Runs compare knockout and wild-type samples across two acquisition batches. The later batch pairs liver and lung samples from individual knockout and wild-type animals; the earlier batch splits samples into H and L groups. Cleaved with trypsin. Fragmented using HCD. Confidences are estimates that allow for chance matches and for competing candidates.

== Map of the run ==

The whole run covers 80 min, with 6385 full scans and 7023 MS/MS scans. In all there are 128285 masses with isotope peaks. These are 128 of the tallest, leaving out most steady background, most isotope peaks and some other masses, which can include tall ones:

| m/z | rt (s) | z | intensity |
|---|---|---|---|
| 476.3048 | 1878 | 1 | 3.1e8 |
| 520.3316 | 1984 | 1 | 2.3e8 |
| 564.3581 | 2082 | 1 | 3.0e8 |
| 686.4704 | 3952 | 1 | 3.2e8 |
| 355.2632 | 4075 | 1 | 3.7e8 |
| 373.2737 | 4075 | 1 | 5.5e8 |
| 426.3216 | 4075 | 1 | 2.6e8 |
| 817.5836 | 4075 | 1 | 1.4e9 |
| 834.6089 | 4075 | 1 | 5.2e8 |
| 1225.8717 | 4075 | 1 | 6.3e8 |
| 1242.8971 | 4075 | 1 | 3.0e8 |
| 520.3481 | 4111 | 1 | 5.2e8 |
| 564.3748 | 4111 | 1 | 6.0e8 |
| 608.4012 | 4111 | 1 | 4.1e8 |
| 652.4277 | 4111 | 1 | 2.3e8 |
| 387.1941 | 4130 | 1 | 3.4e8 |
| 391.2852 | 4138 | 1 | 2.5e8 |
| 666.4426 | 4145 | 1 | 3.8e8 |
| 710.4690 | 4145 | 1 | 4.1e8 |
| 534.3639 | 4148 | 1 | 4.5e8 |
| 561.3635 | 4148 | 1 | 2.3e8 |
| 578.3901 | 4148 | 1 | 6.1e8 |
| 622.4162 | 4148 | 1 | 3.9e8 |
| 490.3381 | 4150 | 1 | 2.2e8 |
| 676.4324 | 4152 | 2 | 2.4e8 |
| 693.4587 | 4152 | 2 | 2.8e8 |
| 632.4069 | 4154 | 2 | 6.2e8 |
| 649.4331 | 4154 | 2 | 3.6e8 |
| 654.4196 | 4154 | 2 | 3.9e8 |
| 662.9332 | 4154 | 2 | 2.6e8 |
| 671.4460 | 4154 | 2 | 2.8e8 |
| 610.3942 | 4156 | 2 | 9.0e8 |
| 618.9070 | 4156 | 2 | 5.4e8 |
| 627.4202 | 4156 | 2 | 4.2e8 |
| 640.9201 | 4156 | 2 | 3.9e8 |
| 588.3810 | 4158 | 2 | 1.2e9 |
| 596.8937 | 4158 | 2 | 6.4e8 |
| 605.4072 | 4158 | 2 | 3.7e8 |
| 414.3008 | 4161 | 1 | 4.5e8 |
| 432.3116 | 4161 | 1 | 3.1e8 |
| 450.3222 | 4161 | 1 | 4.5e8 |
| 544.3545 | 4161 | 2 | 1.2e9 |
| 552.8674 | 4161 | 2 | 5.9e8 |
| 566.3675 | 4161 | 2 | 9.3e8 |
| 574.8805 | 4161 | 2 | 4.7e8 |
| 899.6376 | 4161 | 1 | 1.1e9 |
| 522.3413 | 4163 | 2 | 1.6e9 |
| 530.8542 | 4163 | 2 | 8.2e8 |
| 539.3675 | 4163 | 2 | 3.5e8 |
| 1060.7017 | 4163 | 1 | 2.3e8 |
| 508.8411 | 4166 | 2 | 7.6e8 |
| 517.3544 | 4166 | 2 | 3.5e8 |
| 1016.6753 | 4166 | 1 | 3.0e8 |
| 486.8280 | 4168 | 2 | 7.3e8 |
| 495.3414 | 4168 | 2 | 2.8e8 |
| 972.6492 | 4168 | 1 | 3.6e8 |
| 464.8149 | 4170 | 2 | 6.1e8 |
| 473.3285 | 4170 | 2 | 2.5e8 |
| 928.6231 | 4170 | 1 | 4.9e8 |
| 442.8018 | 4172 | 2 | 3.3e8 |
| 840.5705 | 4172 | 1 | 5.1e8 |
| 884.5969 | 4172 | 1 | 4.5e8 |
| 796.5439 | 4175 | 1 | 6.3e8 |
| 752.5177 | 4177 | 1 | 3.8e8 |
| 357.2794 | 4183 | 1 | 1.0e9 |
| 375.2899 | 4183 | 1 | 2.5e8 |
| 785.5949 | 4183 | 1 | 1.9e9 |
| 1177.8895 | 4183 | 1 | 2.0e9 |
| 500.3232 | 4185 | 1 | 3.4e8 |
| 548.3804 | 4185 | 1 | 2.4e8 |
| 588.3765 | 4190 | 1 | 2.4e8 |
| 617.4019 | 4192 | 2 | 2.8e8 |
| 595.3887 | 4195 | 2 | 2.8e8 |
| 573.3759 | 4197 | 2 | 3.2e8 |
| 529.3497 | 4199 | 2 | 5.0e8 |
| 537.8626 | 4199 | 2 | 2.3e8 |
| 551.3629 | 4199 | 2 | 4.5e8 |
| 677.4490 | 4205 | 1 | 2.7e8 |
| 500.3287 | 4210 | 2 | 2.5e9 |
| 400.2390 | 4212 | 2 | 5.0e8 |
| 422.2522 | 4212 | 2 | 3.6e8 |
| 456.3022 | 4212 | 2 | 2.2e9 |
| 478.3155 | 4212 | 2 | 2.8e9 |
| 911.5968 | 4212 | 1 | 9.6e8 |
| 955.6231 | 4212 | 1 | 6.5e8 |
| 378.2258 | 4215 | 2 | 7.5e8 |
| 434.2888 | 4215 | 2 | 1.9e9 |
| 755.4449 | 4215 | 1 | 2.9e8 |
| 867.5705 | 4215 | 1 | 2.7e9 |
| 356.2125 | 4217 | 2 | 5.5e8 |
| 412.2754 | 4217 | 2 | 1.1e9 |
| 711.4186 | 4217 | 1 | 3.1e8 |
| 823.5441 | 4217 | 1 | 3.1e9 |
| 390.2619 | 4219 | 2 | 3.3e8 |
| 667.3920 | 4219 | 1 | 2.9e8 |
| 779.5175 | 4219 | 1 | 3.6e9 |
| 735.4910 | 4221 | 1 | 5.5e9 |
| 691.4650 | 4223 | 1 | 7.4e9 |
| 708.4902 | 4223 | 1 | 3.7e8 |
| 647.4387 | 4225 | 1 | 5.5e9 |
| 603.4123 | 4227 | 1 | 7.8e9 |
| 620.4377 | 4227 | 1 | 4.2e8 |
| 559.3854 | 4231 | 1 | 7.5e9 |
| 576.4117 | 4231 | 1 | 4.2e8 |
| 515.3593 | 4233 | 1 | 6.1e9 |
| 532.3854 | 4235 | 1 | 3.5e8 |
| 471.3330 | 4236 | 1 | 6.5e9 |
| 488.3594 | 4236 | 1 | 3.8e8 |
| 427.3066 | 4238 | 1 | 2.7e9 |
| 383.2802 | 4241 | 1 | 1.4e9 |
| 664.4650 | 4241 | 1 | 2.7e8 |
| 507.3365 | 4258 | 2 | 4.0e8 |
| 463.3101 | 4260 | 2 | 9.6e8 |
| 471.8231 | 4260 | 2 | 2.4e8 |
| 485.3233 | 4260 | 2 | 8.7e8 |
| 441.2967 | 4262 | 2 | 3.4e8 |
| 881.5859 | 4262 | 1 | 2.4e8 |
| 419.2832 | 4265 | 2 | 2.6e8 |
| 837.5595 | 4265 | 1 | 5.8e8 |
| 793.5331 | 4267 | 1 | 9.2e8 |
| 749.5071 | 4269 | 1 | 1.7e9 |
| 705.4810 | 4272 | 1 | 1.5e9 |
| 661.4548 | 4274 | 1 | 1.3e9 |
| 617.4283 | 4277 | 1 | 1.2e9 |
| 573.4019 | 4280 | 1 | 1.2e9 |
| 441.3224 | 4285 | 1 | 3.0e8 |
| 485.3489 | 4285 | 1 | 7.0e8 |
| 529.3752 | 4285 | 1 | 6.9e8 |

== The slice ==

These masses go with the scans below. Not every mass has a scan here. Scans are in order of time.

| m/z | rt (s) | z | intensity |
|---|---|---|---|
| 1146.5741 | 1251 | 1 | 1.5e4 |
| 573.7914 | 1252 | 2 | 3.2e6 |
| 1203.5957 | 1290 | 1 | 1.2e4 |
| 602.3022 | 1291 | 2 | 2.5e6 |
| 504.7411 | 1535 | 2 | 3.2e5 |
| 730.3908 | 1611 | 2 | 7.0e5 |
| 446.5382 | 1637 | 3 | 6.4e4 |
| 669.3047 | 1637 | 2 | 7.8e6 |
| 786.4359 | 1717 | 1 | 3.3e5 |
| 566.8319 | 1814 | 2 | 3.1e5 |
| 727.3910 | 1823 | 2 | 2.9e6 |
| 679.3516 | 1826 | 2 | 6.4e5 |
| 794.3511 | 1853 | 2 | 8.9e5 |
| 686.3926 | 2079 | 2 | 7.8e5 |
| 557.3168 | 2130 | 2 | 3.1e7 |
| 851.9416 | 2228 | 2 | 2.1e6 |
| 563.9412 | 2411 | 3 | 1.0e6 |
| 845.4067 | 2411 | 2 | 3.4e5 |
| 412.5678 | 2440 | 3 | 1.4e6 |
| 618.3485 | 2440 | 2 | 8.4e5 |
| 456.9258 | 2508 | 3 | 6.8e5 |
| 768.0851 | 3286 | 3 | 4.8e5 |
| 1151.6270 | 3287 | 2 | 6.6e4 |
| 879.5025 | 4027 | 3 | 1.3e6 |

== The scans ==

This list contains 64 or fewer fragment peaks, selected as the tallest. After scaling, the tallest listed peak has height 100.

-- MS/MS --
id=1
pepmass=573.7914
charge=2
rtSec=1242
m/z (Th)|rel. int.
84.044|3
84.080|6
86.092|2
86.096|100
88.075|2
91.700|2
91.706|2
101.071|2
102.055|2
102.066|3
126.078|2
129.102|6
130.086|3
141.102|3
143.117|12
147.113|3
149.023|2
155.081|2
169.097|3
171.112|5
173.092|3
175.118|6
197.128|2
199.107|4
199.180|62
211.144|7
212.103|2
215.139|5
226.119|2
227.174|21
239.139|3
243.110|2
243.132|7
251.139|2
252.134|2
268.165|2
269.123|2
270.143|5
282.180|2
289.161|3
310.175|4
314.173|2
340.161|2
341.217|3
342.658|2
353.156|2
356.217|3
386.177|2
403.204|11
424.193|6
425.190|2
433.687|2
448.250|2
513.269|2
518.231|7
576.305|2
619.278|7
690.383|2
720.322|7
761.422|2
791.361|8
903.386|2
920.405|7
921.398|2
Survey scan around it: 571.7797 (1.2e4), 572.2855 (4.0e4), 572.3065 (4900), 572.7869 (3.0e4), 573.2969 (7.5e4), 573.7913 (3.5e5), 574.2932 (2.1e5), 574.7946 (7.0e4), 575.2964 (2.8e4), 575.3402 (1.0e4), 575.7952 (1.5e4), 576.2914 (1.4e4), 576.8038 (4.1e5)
Fragment matches: y1 at 175.118; y2 at 289.161; y3 at 403.204; y4 at 518.231; y5 at 619.278; y6 at 720.322; y7 at 791.361; y8 at 920.405; b2 at 227.174; b3 at 356.217; y3-17 at 386.177; y8-17 at 903.386; a2 at 199.180; internal AT-18 at 155.081; internal AT at 173.092; internal LE-28 at 215.139; internal LE at 243.132; Imm-E-18 at 84.044; Imm-L/I at 86.096; Imm-E at 102.055
Top candidate: ILEATTDNNR [secure]

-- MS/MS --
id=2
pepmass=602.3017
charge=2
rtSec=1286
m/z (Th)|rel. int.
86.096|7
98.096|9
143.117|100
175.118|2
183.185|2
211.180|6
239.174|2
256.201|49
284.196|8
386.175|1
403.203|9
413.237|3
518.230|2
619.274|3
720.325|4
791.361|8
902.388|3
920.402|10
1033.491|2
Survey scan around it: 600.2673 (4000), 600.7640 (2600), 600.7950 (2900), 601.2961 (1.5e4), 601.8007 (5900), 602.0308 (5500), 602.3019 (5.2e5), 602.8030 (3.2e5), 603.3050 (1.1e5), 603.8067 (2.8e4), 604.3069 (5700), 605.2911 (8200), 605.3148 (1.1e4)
Against scan 1, the neutral mass is about 57.02 Da heavier. Recurring here: scan 1's y1, y3, y4, y5, y6, y7 and y8. Moved by the same mass: scan 1's b2 to 284.196, b3 to 413.237.
Fragment matches: y1 at 175.118; y3 at 403.203; y4 at 518.230; y5 at 619.274; y6 at 720.325; y7 at 791.361; y8 at 920.402; y9 at 1033.491; b2 at 284.196; b3 at 413.237; y3-17 at 386.175; y8-18 at 902.388; a1 at 143.117; a2 at 256.201; Imm-L/I at 86.096
Top candidate: [Carbamidomethyl]-ILEATTDNNR [probable]

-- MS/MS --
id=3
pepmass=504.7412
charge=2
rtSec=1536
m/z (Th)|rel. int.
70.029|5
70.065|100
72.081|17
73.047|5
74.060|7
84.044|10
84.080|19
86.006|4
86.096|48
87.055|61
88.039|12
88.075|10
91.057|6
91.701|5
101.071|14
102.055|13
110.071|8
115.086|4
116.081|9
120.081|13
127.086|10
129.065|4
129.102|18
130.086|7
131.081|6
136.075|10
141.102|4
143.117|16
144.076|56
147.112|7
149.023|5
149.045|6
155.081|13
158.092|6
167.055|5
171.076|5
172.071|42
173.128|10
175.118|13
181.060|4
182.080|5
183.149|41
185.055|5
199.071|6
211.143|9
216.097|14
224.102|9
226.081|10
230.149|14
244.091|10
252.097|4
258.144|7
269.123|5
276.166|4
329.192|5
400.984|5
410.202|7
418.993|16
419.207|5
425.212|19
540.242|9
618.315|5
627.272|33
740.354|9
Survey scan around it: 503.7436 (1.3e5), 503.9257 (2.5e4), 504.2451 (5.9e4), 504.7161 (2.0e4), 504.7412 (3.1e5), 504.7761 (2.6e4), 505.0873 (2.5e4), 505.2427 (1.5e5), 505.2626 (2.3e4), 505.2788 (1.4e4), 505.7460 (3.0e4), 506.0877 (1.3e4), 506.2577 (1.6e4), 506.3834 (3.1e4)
Fragment matches: y1 at 175.118; y3 at 425.212; y4 at 540.242; y5 at 627.272; y6 at 740.354; y7^2 at 419.207; b2 at 172.071; b3 at 269.123; y1-17 at 158.092; y7-18^2 at 410.202; a1 at 87.055; a2 at 144.076; internal GP-28 at 127.086; internal GP at 155.081; internal PL-28 at 183.149; internal PL at 211.143; Imm-P at 70.065; Imm-L/I at 86.096; Imm-D at 88.039; Imm-Y at 136.075
Top candidate: [Carbamidomethyl]-GGPLSDSYR [favoured]

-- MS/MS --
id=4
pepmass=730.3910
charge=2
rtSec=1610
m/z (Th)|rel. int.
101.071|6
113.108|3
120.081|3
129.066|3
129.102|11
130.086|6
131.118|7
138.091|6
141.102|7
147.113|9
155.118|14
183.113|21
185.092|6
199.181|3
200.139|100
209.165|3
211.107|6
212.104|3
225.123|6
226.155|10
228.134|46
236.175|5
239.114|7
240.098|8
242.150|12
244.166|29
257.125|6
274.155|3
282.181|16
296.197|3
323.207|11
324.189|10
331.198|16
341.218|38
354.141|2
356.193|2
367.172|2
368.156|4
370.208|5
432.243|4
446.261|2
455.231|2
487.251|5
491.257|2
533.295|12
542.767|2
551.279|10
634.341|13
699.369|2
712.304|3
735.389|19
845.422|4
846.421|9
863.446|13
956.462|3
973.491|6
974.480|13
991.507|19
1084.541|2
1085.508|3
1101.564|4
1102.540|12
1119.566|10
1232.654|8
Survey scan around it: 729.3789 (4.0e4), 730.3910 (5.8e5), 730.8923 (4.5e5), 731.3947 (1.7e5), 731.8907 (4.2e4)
Fragment matches: y1 at 147.113; y2 at 244.166; y3 at 331.198; y4 at 432.243; y5 at 533.295; y6 at 634.341; y7 at 735.389; y8 at 863.446; y9 at 991.507; y10 at 1119.566; y11 at 1232.654; b2 at 228.134; b3 at 341.218; y1-18 at 129.102; y1-17 at 130.086; y2-18 at 226.155; y8-17 at 846.421; y9-18 at 973.491; y9-17 at 974.480; y9-18^2 at 487.251; y10-18 at 1101.564; y10-17 at 1102.540; y10-18^2 at 551.279; b2-17 at 211.107; b3-18 at 323.207; b3-17 at 324.189; a2 at 200.139; internal SP at 185.092; internal LQ at 242.150; internal QQ at 257.125; internal LQQ at 370.208; Imm-Q at 101.071
Top candidate: NLLQQQTTTTSPK [secure]

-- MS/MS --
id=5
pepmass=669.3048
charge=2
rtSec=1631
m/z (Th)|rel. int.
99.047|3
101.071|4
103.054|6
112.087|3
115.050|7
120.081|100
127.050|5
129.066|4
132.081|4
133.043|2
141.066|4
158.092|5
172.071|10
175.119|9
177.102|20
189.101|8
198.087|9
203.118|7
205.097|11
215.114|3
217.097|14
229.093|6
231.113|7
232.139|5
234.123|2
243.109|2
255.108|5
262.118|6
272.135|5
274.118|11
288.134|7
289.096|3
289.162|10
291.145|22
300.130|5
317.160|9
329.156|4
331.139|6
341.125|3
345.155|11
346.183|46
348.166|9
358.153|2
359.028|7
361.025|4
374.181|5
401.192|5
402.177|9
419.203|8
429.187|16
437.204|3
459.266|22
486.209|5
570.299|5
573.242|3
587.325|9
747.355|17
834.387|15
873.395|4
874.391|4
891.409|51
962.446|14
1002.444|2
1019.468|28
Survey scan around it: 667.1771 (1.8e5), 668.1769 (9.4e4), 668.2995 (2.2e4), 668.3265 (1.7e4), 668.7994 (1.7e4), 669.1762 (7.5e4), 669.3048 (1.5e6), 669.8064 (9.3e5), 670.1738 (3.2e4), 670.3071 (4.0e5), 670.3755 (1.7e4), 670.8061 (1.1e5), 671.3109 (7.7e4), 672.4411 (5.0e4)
Fragment matches: y1 at 175.119; y2 at 232.139; y3 at 289.162; y4 at 346.183; y5 at 459.266; y6 at 587.325; y7 at 747.355; y7^2 at 374.181; y8 at 834.387; y9 at 891.409; y10 at 962.446; y11 at 1019.468; b2 at 115.050; b3 at 172.071; y1-17 at 158.092; y2-17 at 215.114; y3-17 at 272.135; y4-17 at 329.156; y6-17 at 570.299; y9-18 at 873.395; y9-17 at 874.391; y9-18^2 at 437.204; y11-17 at 1002.444; b5-18 at 358.153; b6-18 at 429.187; b7-18 at 486.209; b8-18 at 573.242; internal GA at 129.066; internal GF-28 at 177.102; internal GF at 205.097; internal GGF at 262.118; internal C[Carbamidomethyl]Q at 289.096; Imm-Q at 101.071; Imm-R-17 at 112.087; Imm-F at 120.081; Imm-C(cam) at 133.043
Top candidate: GGGFGAGSC[Carbamidomethyl]QLGGGR [secure]

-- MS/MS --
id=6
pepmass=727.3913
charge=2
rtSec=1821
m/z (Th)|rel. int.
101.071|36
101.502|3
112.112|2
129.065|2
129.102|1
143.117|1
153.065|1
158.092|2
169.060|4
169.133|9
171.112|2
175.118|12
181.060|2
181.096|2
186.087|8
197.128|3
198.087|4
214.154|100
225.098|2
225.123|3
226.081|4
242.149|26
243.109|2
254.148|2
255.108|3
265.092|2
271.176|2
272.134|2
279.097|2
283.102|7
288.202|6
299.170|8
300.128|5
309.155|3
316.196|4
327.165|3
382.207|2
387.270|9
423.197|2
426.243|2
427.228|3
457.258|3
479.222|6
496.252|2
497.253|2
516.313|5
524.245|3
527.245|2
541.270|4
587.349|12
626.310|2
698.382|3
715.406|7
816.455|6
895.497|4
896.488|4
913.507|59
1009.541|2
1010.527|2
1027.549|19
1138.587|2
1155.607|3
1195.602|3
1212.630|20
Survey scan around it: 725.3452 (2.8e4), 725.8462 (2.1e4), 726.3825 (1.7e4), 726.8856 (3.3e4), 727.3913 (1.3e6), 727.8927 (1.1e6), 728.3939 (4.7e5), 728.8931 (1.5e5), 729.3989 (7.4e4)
Fragment matches: y1 at 175.118; y2 at 288.202; y3 at 387.270; y4 at 516.313; y5 at 587.349; y6 at 715.406; y7 at 816.455; y8 at 913.507; y8^2 at 457.258; y9 at 1027.549; y10 at 1155.607; y11 at 1212.630; b1 at 129.065; b2 at 242.149; b3 at 299.170; b4 at 427.228; b5 at 541.270; y1-17 at 158.092; y6-17 at 698.382; y8-18 at 895.497; y8-17 at 896.488; y9-18 at 1009.541; y9-17 at 1010.527; y10-17 at 1138.587; y11-17 at 1195.602; b5-17 at 524.245; a1 at 101.071; a2 at 214.154; a3 at 271.176; internal LG-28 at 143.117; internal LG at 171.112; internal GQ at 186.087; internal QN at 243.109; internal GQN at 300.128; internal PTQ-18 at 309.155; internal PTQ at 327.165; internal PTQAE at 527.245; internal PTQAEV at 626.310
Top candidate: [Carbamidomethyl]-ALGQNPTQAEVLR [favoured]

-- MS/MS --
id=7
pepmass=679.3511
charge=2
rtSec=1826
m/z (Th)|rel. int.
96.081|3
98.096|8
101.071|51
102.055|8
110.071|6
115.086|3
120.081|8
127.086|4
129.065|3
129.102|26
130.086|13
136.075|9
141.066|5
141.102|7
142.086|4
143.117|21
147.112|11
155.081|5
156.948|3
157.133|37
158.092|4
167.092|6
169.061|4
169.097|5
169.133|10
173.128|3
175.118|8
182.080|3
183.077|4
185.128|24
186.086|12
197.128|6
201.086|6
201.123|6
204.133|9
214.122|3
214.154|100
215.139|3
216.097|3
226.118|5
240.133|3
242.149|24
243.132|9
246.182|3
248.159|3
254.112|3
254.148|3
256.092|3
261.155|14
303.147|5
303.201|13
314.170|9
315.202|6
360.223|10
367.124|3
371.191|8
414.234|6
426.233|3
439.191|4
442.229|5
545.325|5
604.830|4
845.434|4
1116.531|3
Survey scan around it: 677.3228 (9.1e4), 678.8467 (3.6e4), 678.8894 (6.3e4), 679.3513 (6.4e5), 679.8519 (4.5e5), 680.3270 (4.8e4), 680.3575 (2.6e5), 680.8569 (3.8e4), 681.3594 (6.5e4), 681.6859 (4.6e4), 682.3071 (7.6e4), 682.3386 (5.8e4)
Fragment matches: y1 at 147.112; y2 at 246.182; y4 at 545.325; y7 at 845.434; b2 at 185.128; b3 at 314.170; b4 at 442.229; y1-18 at 129.102; y1-17 at 130.086; y3-18 at 414.234; a2 at 157.133; Imm-Q at 101.071; Imm-E at 102.055
Top candidate: ALEQANGELE[Carbamidomethyl]VK [favoured]

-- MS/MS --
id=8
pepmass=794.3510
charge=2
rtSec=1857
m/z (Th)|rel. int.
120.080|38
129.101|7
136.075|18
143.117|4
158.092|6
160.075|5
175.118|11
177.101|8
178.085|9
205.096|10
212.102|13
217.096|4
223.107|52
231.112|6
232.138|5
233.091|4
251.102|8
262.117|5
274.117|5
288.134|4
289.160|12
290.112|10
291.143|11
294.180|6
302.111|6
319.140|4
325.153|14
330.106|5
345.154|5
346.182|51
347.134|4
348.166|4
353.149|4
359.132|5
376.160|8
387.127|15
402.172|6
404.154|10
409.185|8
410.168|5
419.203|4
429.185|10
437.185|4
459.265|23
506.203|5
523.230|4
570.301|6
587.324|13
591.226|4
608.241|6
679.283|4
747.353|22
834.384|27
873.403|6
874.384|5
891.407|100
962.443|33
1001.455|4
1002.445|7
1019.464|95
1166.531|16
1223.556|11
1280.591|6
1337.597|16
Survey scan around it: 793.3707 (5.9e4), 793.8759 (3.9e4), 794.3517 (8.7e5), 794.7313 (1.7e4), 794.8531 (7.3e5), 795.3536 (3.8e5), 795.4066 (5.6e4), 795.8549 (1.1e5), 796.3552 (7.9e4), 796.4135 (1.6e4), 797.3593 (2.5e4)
Against scan 5, the neutral mass is about 250.09 Da heavier. The peaks in common include scan 5's y4, y5, y6, y7, y8, y9, y10 and y11.
Fragment matches: y1 at 175.118; y2 at 232.138; y3 at 289.160; y4 at 346.182; y5 at 459.265; y6 at 587.324; y7 at 747.353; y8 at 834.384; y9 at 891.407; y10 at 962.443; y11 at 1019.464; y12 at 1166.531; y13 at 1223.556; y15 at 1337.597; b2 at 251.102; y1-17 at 158.092; y6-17 at 570.301; y8-17^2 at 409.185; y9-18 at 873.403; y9-17 at 874.384; y11-18 at 1001.455; y11-17 at 1002.445; b2-18 at 233.091; b3-18 at 290.112; b4-18 at 347.134; b5-18 at 404.154; b7-18 at 608.241; b8-18 at 679.283; a2 at 223.107; internal GF-28 at 177.101; internal GF at 205.096; internal GGF at 262.117; internal GGGF at 319.140; Imm-F at 120.080; Imm-Y at 136.075
Top candidate: SYGGGFGAGSC[Carbamidomethyl]QLGGGR [secure]

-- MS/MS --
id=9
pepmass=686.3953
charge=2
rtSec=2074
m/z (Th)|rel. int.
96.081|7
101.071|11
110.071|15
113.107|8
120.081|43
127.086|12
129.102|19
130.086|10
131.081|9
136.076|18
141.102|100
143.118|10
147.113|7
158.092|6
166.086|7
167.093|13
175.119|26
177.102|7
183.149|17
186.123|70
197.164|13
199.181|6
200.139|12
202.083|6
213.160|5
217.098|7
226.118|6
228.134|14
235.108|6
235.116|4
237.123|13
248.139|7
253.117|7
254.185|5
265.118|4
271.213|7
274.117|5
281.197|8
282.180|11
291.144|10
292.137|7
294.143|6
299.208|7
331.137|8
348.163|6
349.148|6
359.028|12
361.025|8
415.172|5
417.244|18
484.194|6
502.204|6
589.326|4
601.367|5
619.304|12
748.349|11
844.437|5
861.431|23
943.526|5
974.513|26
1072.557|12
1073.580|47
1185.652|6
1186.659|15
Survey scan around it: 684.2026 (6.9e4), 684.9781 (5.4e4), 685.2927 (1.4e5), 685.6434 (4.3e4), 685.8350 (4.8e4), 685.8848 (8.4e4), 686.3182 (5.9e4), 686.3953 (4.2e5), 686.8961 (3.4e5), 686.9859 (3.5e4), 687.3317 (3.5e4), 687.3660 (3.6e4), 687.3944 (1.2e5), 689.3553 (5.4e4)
Fragment matches: y1 at 175.119; y3 at 417.244; y8 at 1072.557; y9 at 1185.652; b2 at 186.123; b3 at 299.208; y1-17 at 158.092; b3-18 at 281.197; b3-17 at 282.180; a3 at 271.213; Imm-Q at 101.071; y9 isotope at 1186.659
Top candidate: KGLQRIEELER as its M+1 isotope [outside chance]

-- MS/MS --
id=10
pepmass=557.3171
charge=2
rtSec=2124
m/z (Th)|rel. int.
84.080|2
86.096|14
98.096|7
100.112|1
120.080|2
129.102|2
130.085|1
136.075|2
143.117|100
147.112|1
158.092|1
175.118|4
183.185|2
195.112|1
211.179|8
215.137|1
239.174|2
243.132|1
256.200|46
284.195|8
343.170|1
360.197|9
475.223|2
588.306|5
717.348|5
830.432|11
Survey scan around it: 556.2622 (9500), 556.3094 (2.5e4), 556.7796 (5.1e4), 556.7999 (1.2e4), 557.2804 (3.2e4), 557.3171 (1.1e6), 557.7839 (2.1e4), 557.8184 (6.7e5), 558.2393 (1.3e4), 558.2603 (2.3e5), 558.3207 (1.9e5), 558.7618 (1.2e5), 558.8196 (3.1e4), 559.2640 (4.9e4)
Fragment matches: y1 at 175.118; y3 at 360.197; y4 at 475.223; y5 at 588.306; y6 at 717.348; y7 at 830.432; b2 at 284.195; y1-17 at 158.092; y3-17 at 343.170; a1 at 143.117; a2 at 256.200; internal LE-28 at 215.137; internal LE at 243.132; Imm-L/I at 86.096
Top candidate: [Carbamidomethyl]-IILEIDNAR [favoured]

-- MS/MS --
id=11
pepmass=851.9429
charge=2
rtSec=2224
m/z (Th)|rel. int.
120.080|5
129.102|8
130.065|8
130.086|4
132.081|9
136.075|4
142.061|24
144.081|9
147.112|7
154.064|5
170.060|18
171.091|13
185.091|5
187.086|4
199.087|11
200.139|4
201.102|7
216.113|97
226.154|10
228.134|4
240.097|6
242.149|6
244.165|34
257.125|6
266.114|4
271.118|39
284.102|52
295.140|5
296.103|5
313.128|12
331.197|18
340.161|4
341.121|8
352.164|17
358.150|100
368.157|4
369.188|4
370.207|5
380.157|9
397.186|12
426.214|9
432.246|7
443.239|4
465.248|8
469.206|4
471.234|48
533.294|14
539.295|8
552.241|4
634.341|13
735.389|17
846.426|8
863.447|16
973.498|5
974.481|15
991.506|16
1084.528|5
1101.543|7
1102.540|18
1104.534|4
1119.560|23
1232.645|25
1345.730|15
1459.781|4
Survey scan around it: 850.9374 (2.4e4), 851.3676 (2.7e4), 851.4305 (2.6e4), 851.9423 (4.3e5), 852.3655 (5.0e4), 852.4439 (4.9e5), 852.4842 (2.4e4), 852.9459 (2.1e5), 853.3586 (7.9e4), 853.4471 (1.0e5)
Against scan 4, this peptide measures about 243.10 Da heavier. Recurring here: that scan's y4, y5, y6, y7, y8, y9, y10 and y11. Moved by the same mass: that scan's b2 to 471.234 (b3 here).
Fragment matches: y1 at 147.112; y2 at 244.165; y3 at 331.197; y4 at 432.246; y5 at 533.294; y6 at 634.341; y7 at 735.389; y8 at 863.447; y9 at 991.506; y10 at 1119.560; y11 at 1232.645; y12 at 1345.730; y13 at 1459.781; b2 at 358.150; b3 at 471.234; y1-18 at 129.102; y1-17 at 130.086; y2-18 at 226.154; y8-17 at 846.426; y9-18 at 973.498; y9-17 at 974.481; y10-18 at 1101.543; y10-17 at 1102.540; b2-17 at 341.121; a1 at 216.113; a3 at 443.239; internal SP at 185.091; internal NL-28 at 200.139; internal NL at 228.134; internal LQ at 242.149; internal QQ at 257.125; internal LQQ at 370.207
Top candidate: [Carbamidomethyl]-WNLLQQQTTTTSPK [favoured]

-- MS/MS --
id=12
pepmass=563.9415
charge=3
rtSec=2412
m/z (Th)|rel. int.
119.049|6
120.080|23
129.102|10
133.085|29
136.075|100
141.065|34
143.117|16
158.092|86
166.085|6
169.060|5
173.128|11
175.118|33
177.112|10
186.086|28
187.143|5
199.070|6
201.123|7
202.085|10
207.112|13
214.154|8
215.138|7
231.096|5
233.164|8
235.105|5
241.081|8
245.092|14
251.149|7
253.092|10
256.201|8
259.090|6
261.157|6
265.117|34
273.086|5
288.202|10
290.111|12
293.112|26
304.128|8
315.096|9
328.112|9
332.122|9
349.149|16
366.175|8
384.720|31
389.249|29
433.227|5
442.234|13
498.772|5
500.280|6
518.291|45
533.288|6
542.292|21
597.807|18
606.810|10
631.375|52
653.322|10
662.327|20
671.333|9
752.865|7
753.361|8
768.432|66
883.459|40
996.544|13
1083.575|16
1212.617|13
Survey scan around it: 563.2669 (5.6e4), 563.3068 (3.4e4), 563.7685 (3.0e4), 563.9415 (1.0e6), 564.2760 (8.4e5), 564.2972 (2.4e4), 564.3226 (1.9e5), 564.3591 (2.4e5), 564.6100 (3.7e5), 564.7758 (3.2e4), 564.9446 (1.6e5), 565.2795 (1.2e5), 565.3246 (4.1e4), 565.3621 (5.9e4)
Fragment matches: y1 at 175.118; y2 at 288.202; y3 at 389.249; y4 at 518.291; y5 at 631.375; y6 at 768.432; y6^2 at 384.720; y7 at 883.459; y7^2 at 442.234; y8 at 996.544; y8^2 at 498.772; y9 at 1083.575; y9^2 at 542.292; y10 at 1212.617; y10^2 at 606.810; y11^2 at 671.333; y12^2 at 752.865; b2 at 186.086; b3 at 349.149; y4-18 at 500.280; y7-18^2 at 433.227; y9-18^2 at 533.288; y10-18^2 at 597.807; y11-18^2 at 662.327; b2-17 at 169.060; b3-17 at 332.122; a2 at 158.092; internal SL-28 at 173.128; internal TL-28 at 187.143; internal SL at 201.123; internal AY-28 at 207.112; internal TL at 215.138; internal ET at 231.096; internal AY at 235.105; internal EE-18 at 241.081; internal HL at 251.149; internal DH at 253.092; internal EE at 259.090; internal YE-28 at 265.117; internal YE at 293.112; internal LDH at 366.175; Imm-Y at 136.075; y12^2 isotope at 753.361
Top candidate: NAYEESLDHLETLR [secure]

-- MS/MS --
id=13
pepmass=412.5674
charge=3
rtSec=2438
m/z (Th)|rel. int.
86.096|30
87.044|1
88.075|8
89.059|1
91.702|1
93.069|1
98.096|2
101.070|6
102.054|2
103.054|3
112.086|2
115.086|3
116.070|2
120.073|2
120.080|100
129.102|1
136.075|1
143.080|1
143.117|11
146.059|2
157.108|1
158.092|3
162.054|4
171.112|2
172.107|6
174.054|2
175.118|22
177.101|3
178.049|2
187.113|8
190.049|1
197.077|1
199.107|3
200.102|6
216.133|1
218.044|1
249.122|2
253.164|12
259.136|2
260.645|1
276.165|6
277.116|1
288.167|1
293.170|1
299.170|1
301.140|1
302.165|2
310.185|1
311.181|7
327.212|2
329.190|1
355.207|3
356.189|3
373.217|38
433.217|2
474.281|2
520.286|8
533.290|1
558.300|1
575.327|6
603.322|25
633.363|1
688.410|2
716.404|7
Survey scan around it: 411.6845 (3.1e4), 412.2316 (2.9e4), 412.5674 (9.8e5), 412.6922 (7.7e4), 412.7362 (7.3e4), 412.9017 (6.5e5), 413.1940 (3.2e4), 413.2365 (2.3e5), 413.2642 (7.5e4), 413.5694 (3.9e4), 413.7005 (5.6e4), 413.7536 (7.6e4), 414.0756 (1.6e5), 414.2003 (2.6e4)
Fragment matches: y1 at 175.118; y2 at 276.165; y3 at 373.217; y3^2 at 187.113; y4 at 520.286; y4^2 at 260.645; y5 at 633.363; y8^2 at 533.290; b1 at 171.112; b2 at 327.212; b3 at 474.281; b4 at 603.322; b4^2 at 302.165; b5 at 716.404; y1-18 at 157.108; y1-17 at 158.092; y2-17 at 259.136; y3-18 at 355.207; y3-17 at 356.189; b2-17 at 310.185; a1 at 143.117; a4 at 575.327; a5 at 688.410; internal PT at 199.107; internal FE-28 at 249.122; internal FE at 277.116; internal RFE at 433.217; Imm-L/I at 86.096; Imm-E at 102.054; Imm-R-17 at 112.086; Imm-F at 120.080
Top candidate: [Carbamidomethyl]-IRFEIFPTR [probable]

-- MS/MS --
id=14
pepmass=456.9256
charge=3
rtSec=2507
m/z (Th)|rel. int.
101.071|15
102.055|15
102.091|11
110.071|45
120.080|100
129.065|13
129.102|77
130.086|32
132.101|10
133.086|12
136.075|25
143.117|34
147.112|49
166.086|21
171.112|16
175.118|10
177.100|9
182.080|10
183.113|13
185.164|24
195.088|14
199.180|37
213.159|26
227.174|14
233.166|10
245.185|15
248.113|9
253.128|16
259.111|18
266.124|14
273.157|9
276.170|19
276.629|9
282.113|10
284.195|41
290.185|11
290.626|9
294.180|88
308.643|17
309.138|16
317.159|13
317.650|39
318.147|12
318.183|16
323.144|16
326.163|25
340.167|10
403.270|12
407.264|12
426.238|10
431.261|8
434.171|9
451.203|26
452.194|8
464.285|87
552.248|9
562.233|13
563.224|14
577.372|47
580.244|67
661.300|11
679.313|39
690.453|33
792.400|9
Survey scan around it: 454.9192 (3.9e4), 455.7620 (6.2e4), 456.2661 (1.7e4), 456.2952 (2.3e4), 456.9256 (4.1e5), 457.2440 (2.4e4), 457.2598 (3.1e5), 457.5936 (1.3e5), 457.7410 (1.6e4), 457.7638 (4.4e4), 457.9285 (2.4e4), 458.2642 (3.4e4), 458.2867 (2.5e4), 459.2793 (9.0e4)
Fragment matches: y1 at 147.112; y2 at 294.180; y3 at 407.264; y4 at 464.285; y5 at 577.372; y6 at 690.453; b2 at 129.065; b3 at 266.124; b4 at 323.144; b5 at 451.203; b6 at 580.244; b6^2 at 290.626; b7 at 679.313; b8 at 792.400; y1-18 at 129.102; y1-17 at 130.086; y2-18 at 276.170; b3-18 at 248.113; b6-18 at 562.233; b6-17 at 563.224; b6-17^2 at 282.113; b7-18 at 661.300; a2 at 101.071; a6 at 552.248; internal IG-28 at 143.117; internal IG at 171.112; internal VL-28 at 185.164; internal GH at 195.088; internal LI-28 at 199.180; internal VL at 213.159; internal LI at 227.174; internal LIG at 284.195; internal IGLF at 431.261; Imm-E at 102.055; Imm-H at 110.071; Imm-F at 120.080
Top candidate: AGHGQEVLIGLFK [secure]

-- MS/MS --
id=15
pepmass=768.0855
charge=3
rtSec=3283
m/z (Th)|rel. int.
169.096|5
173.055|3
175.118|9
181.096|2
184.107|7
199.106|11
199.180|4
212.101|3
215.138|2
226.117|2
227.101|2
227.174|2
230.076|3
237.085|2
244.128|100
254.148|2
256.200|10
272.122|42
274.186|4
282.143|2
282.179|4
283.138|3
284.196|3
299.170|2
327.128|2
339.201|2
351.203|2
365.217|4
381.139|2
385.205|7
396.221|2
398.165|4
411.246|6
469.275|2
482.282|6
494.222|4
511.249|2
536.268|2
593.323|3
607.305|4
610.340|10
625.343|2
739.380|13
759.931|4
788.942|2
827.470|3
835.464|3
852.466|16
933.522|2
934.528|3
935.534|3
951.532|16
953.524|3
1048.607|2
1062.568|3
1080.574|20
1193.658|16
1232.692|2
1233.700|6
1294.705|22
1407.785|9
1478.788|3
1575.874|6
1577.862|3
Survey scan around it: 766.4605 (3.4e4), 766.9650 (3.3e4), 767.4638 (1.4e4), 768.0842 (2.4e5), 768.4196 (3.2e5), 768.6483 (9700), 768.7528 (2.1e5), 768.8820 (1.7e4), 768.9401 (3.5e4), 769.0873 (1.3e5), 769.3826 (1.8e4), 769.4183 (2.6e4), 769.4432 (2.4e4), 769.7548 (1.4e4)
Fragment matches: y1 at 175.118; y2 at 274.186; y3 at 411.246; y4 at 482.282; y5 at 610.340; y6 at 739.380; y7 at 852.466; y8 at 951.532; y9 at 1080.574; y10 at 1193.658; y11 at 1294.705; y12 at 1407.785; y14 at 1575.874; b1 at 173.055; b2 at 272.122; b3 at 385.205; y8-18 at 933.522; y9-18 at 1062.568; a2 at 244.128; internal PA at 169.096; internal NP-28 at 184.107; internal IL-28 at 199.180; internal NP at 212.101; internal LT at 215.138; internal IL at 227.174; internal DN at 230.076; internal PAL at 282.179; internal NPA at 283.138; internal DNP at 327.128; internal NPAL at 396.221; internal DNPA at 398.165
Top candidate: [Carbamidomethyl]-DVILDNPALTLEVLEQAHVR [probable]

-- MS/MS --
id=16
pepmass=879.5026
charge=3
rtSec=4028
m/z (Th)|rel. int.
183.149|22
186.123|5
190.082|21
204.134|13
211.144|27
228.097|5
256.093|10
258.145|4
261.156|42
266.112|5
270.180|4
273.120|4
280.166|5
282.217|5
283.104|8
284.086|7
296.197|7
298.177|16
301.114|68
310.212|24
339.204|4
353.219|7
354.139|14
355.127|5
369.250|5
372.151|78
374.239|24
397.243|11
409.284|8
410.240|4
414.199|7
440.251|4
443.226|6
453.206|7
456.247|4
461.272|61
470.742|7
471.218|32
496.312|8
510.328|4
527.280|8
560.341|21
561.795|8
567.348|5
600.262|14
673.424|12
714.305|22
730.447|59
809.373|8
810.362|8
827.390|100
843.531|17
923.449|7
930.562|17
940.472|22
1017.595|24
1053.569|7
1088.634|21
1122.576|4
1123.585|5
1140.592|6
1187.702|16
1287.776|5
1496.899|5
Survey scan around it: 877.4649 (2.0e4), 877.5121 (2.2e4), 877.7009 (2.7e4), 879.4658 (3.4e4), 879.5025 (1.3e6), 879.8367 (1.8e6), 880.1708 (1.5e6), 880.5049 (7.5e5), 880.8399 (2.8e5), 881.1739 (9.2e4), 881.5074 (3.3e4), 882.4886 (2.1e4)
Fragment matches: y2 at 204.134; y3 at 261.156; y4 at 374.239; y5 at 461.272; y6 at 560.341; y7 at 673.424; y8 at 730.447; y9 at 843.531; y10 at 930.562; y11 at 1017.595; y12 at 1088.634; y13 at 1187.702; y16 at 1496.899; b2 at 301.114; b3 at 372.151; b4 at 471.218; b5 at 600.262; b6 at 714.305; b7 at 827.390; b8 at 940.472; b10 at 1140.592; y2-18 at 186.123; b2-18 at 283.104; b2-17 at 284.086; b3-18 at 354.139; b3-17 at 355.127; b4-18 at 453.206; b7-18 at 809.373; b7-17 at 810.362; b8-17 at 923.449; b10-18 at 1122.576; a2 at 273.120; a4 at 443.226; internal PL-28 at 183.149; internal PL at 211.144; internal VAS at 258.145; internal VVA at 270.180; internal LSP-18 at 280.166; internal LSP at 298.177; internal PLV at 310.212; internal SPLV at 397.243; internal PLVV at 409.284; internal AVEN at 414.199; internal VENI at 456.247; internal PLVVAS at 567.348; b10-18 isotope at 1123.585
Top candidate: [Carbamidomethyl]-DQAVENILLSPLVVASSLGLVSLGGK [outside chance]; or D[Carbamidomethyl]QAVENILLSPLVVASSLGLVSLGGK [outside chance]
Too few site-determining ions to place the modification firmly.

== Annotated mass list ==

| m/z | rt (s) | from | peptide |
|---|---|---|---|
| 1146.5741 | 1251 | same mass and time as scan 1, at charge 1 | ILEATTDNNR |
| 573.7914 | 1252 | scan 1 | ILEATTDNNR |
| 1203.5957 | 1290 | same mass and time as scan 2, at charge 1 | [Carbamidomethyl]-ILEATTDNNR |
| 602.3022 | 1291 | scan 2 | [Carbamidomethyl]-ILEATTDNNR |
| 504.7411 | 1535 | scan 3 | [Carbamidomethyl]-GGPLSDSYR (uncertain) |
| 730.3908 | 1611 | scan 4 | NLLQQQTTTTSPK |
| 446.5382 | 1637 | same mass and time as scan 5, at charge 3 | GGGFGAGSC[Carbamidomethyl]QLGGGR |
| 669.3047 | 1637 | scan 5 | GGGFGAGSC[Carbamidomethyl]QLGGGR |
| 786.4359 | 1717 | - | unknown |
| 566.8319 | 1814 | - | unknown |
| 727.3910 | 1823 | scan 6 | [Carbamidomethyl]-ALGQNPTQAEVLR (uncertain) |
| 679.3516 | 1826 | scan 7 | ALEQANGELE[Carbamidomethyl]VK (uncertain) |
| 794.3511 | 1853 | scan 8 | SYGGGFGAGSC[Carbamidomethyl]QLGGGR |
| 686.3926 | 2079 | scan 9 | KGLQRIEELER as its M+1 isotope (only a guess) |
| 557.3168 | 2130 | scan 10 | [Carbamidomethyl]-IILEIDNAR (uncertain) |
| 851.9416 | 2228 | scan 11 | [Carbamidomethyl]-WNLLQQQTTTTSPK (uncertain) |
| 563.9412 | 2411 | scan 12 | NAYEESLDHLETLR |
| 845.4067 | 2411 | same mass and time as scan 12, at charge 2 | NAYEESLDHLETLR |
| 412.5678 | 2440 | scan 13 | [Carbamidomethyl]-IRFEIFPTR |
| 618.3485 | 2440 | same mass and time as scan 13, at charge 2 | [Carbamidomethyl]-IRFEIFPTR |
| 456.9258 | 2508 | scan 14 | AGHGQEVLIGLFK |
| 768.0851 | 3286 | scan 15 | [Carbamidomethyl]-DVILDNPALTLEVLEQAHVR |
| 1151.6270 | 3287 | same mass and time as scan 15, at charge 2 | [Carbamidomethyl]-DVILDNPALTLEVLEQAHVR |
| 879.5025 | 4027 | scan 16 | [Carbamidomethyl]-DQAVENILLSPLVVASSLGLVSLGGK (only a guess) |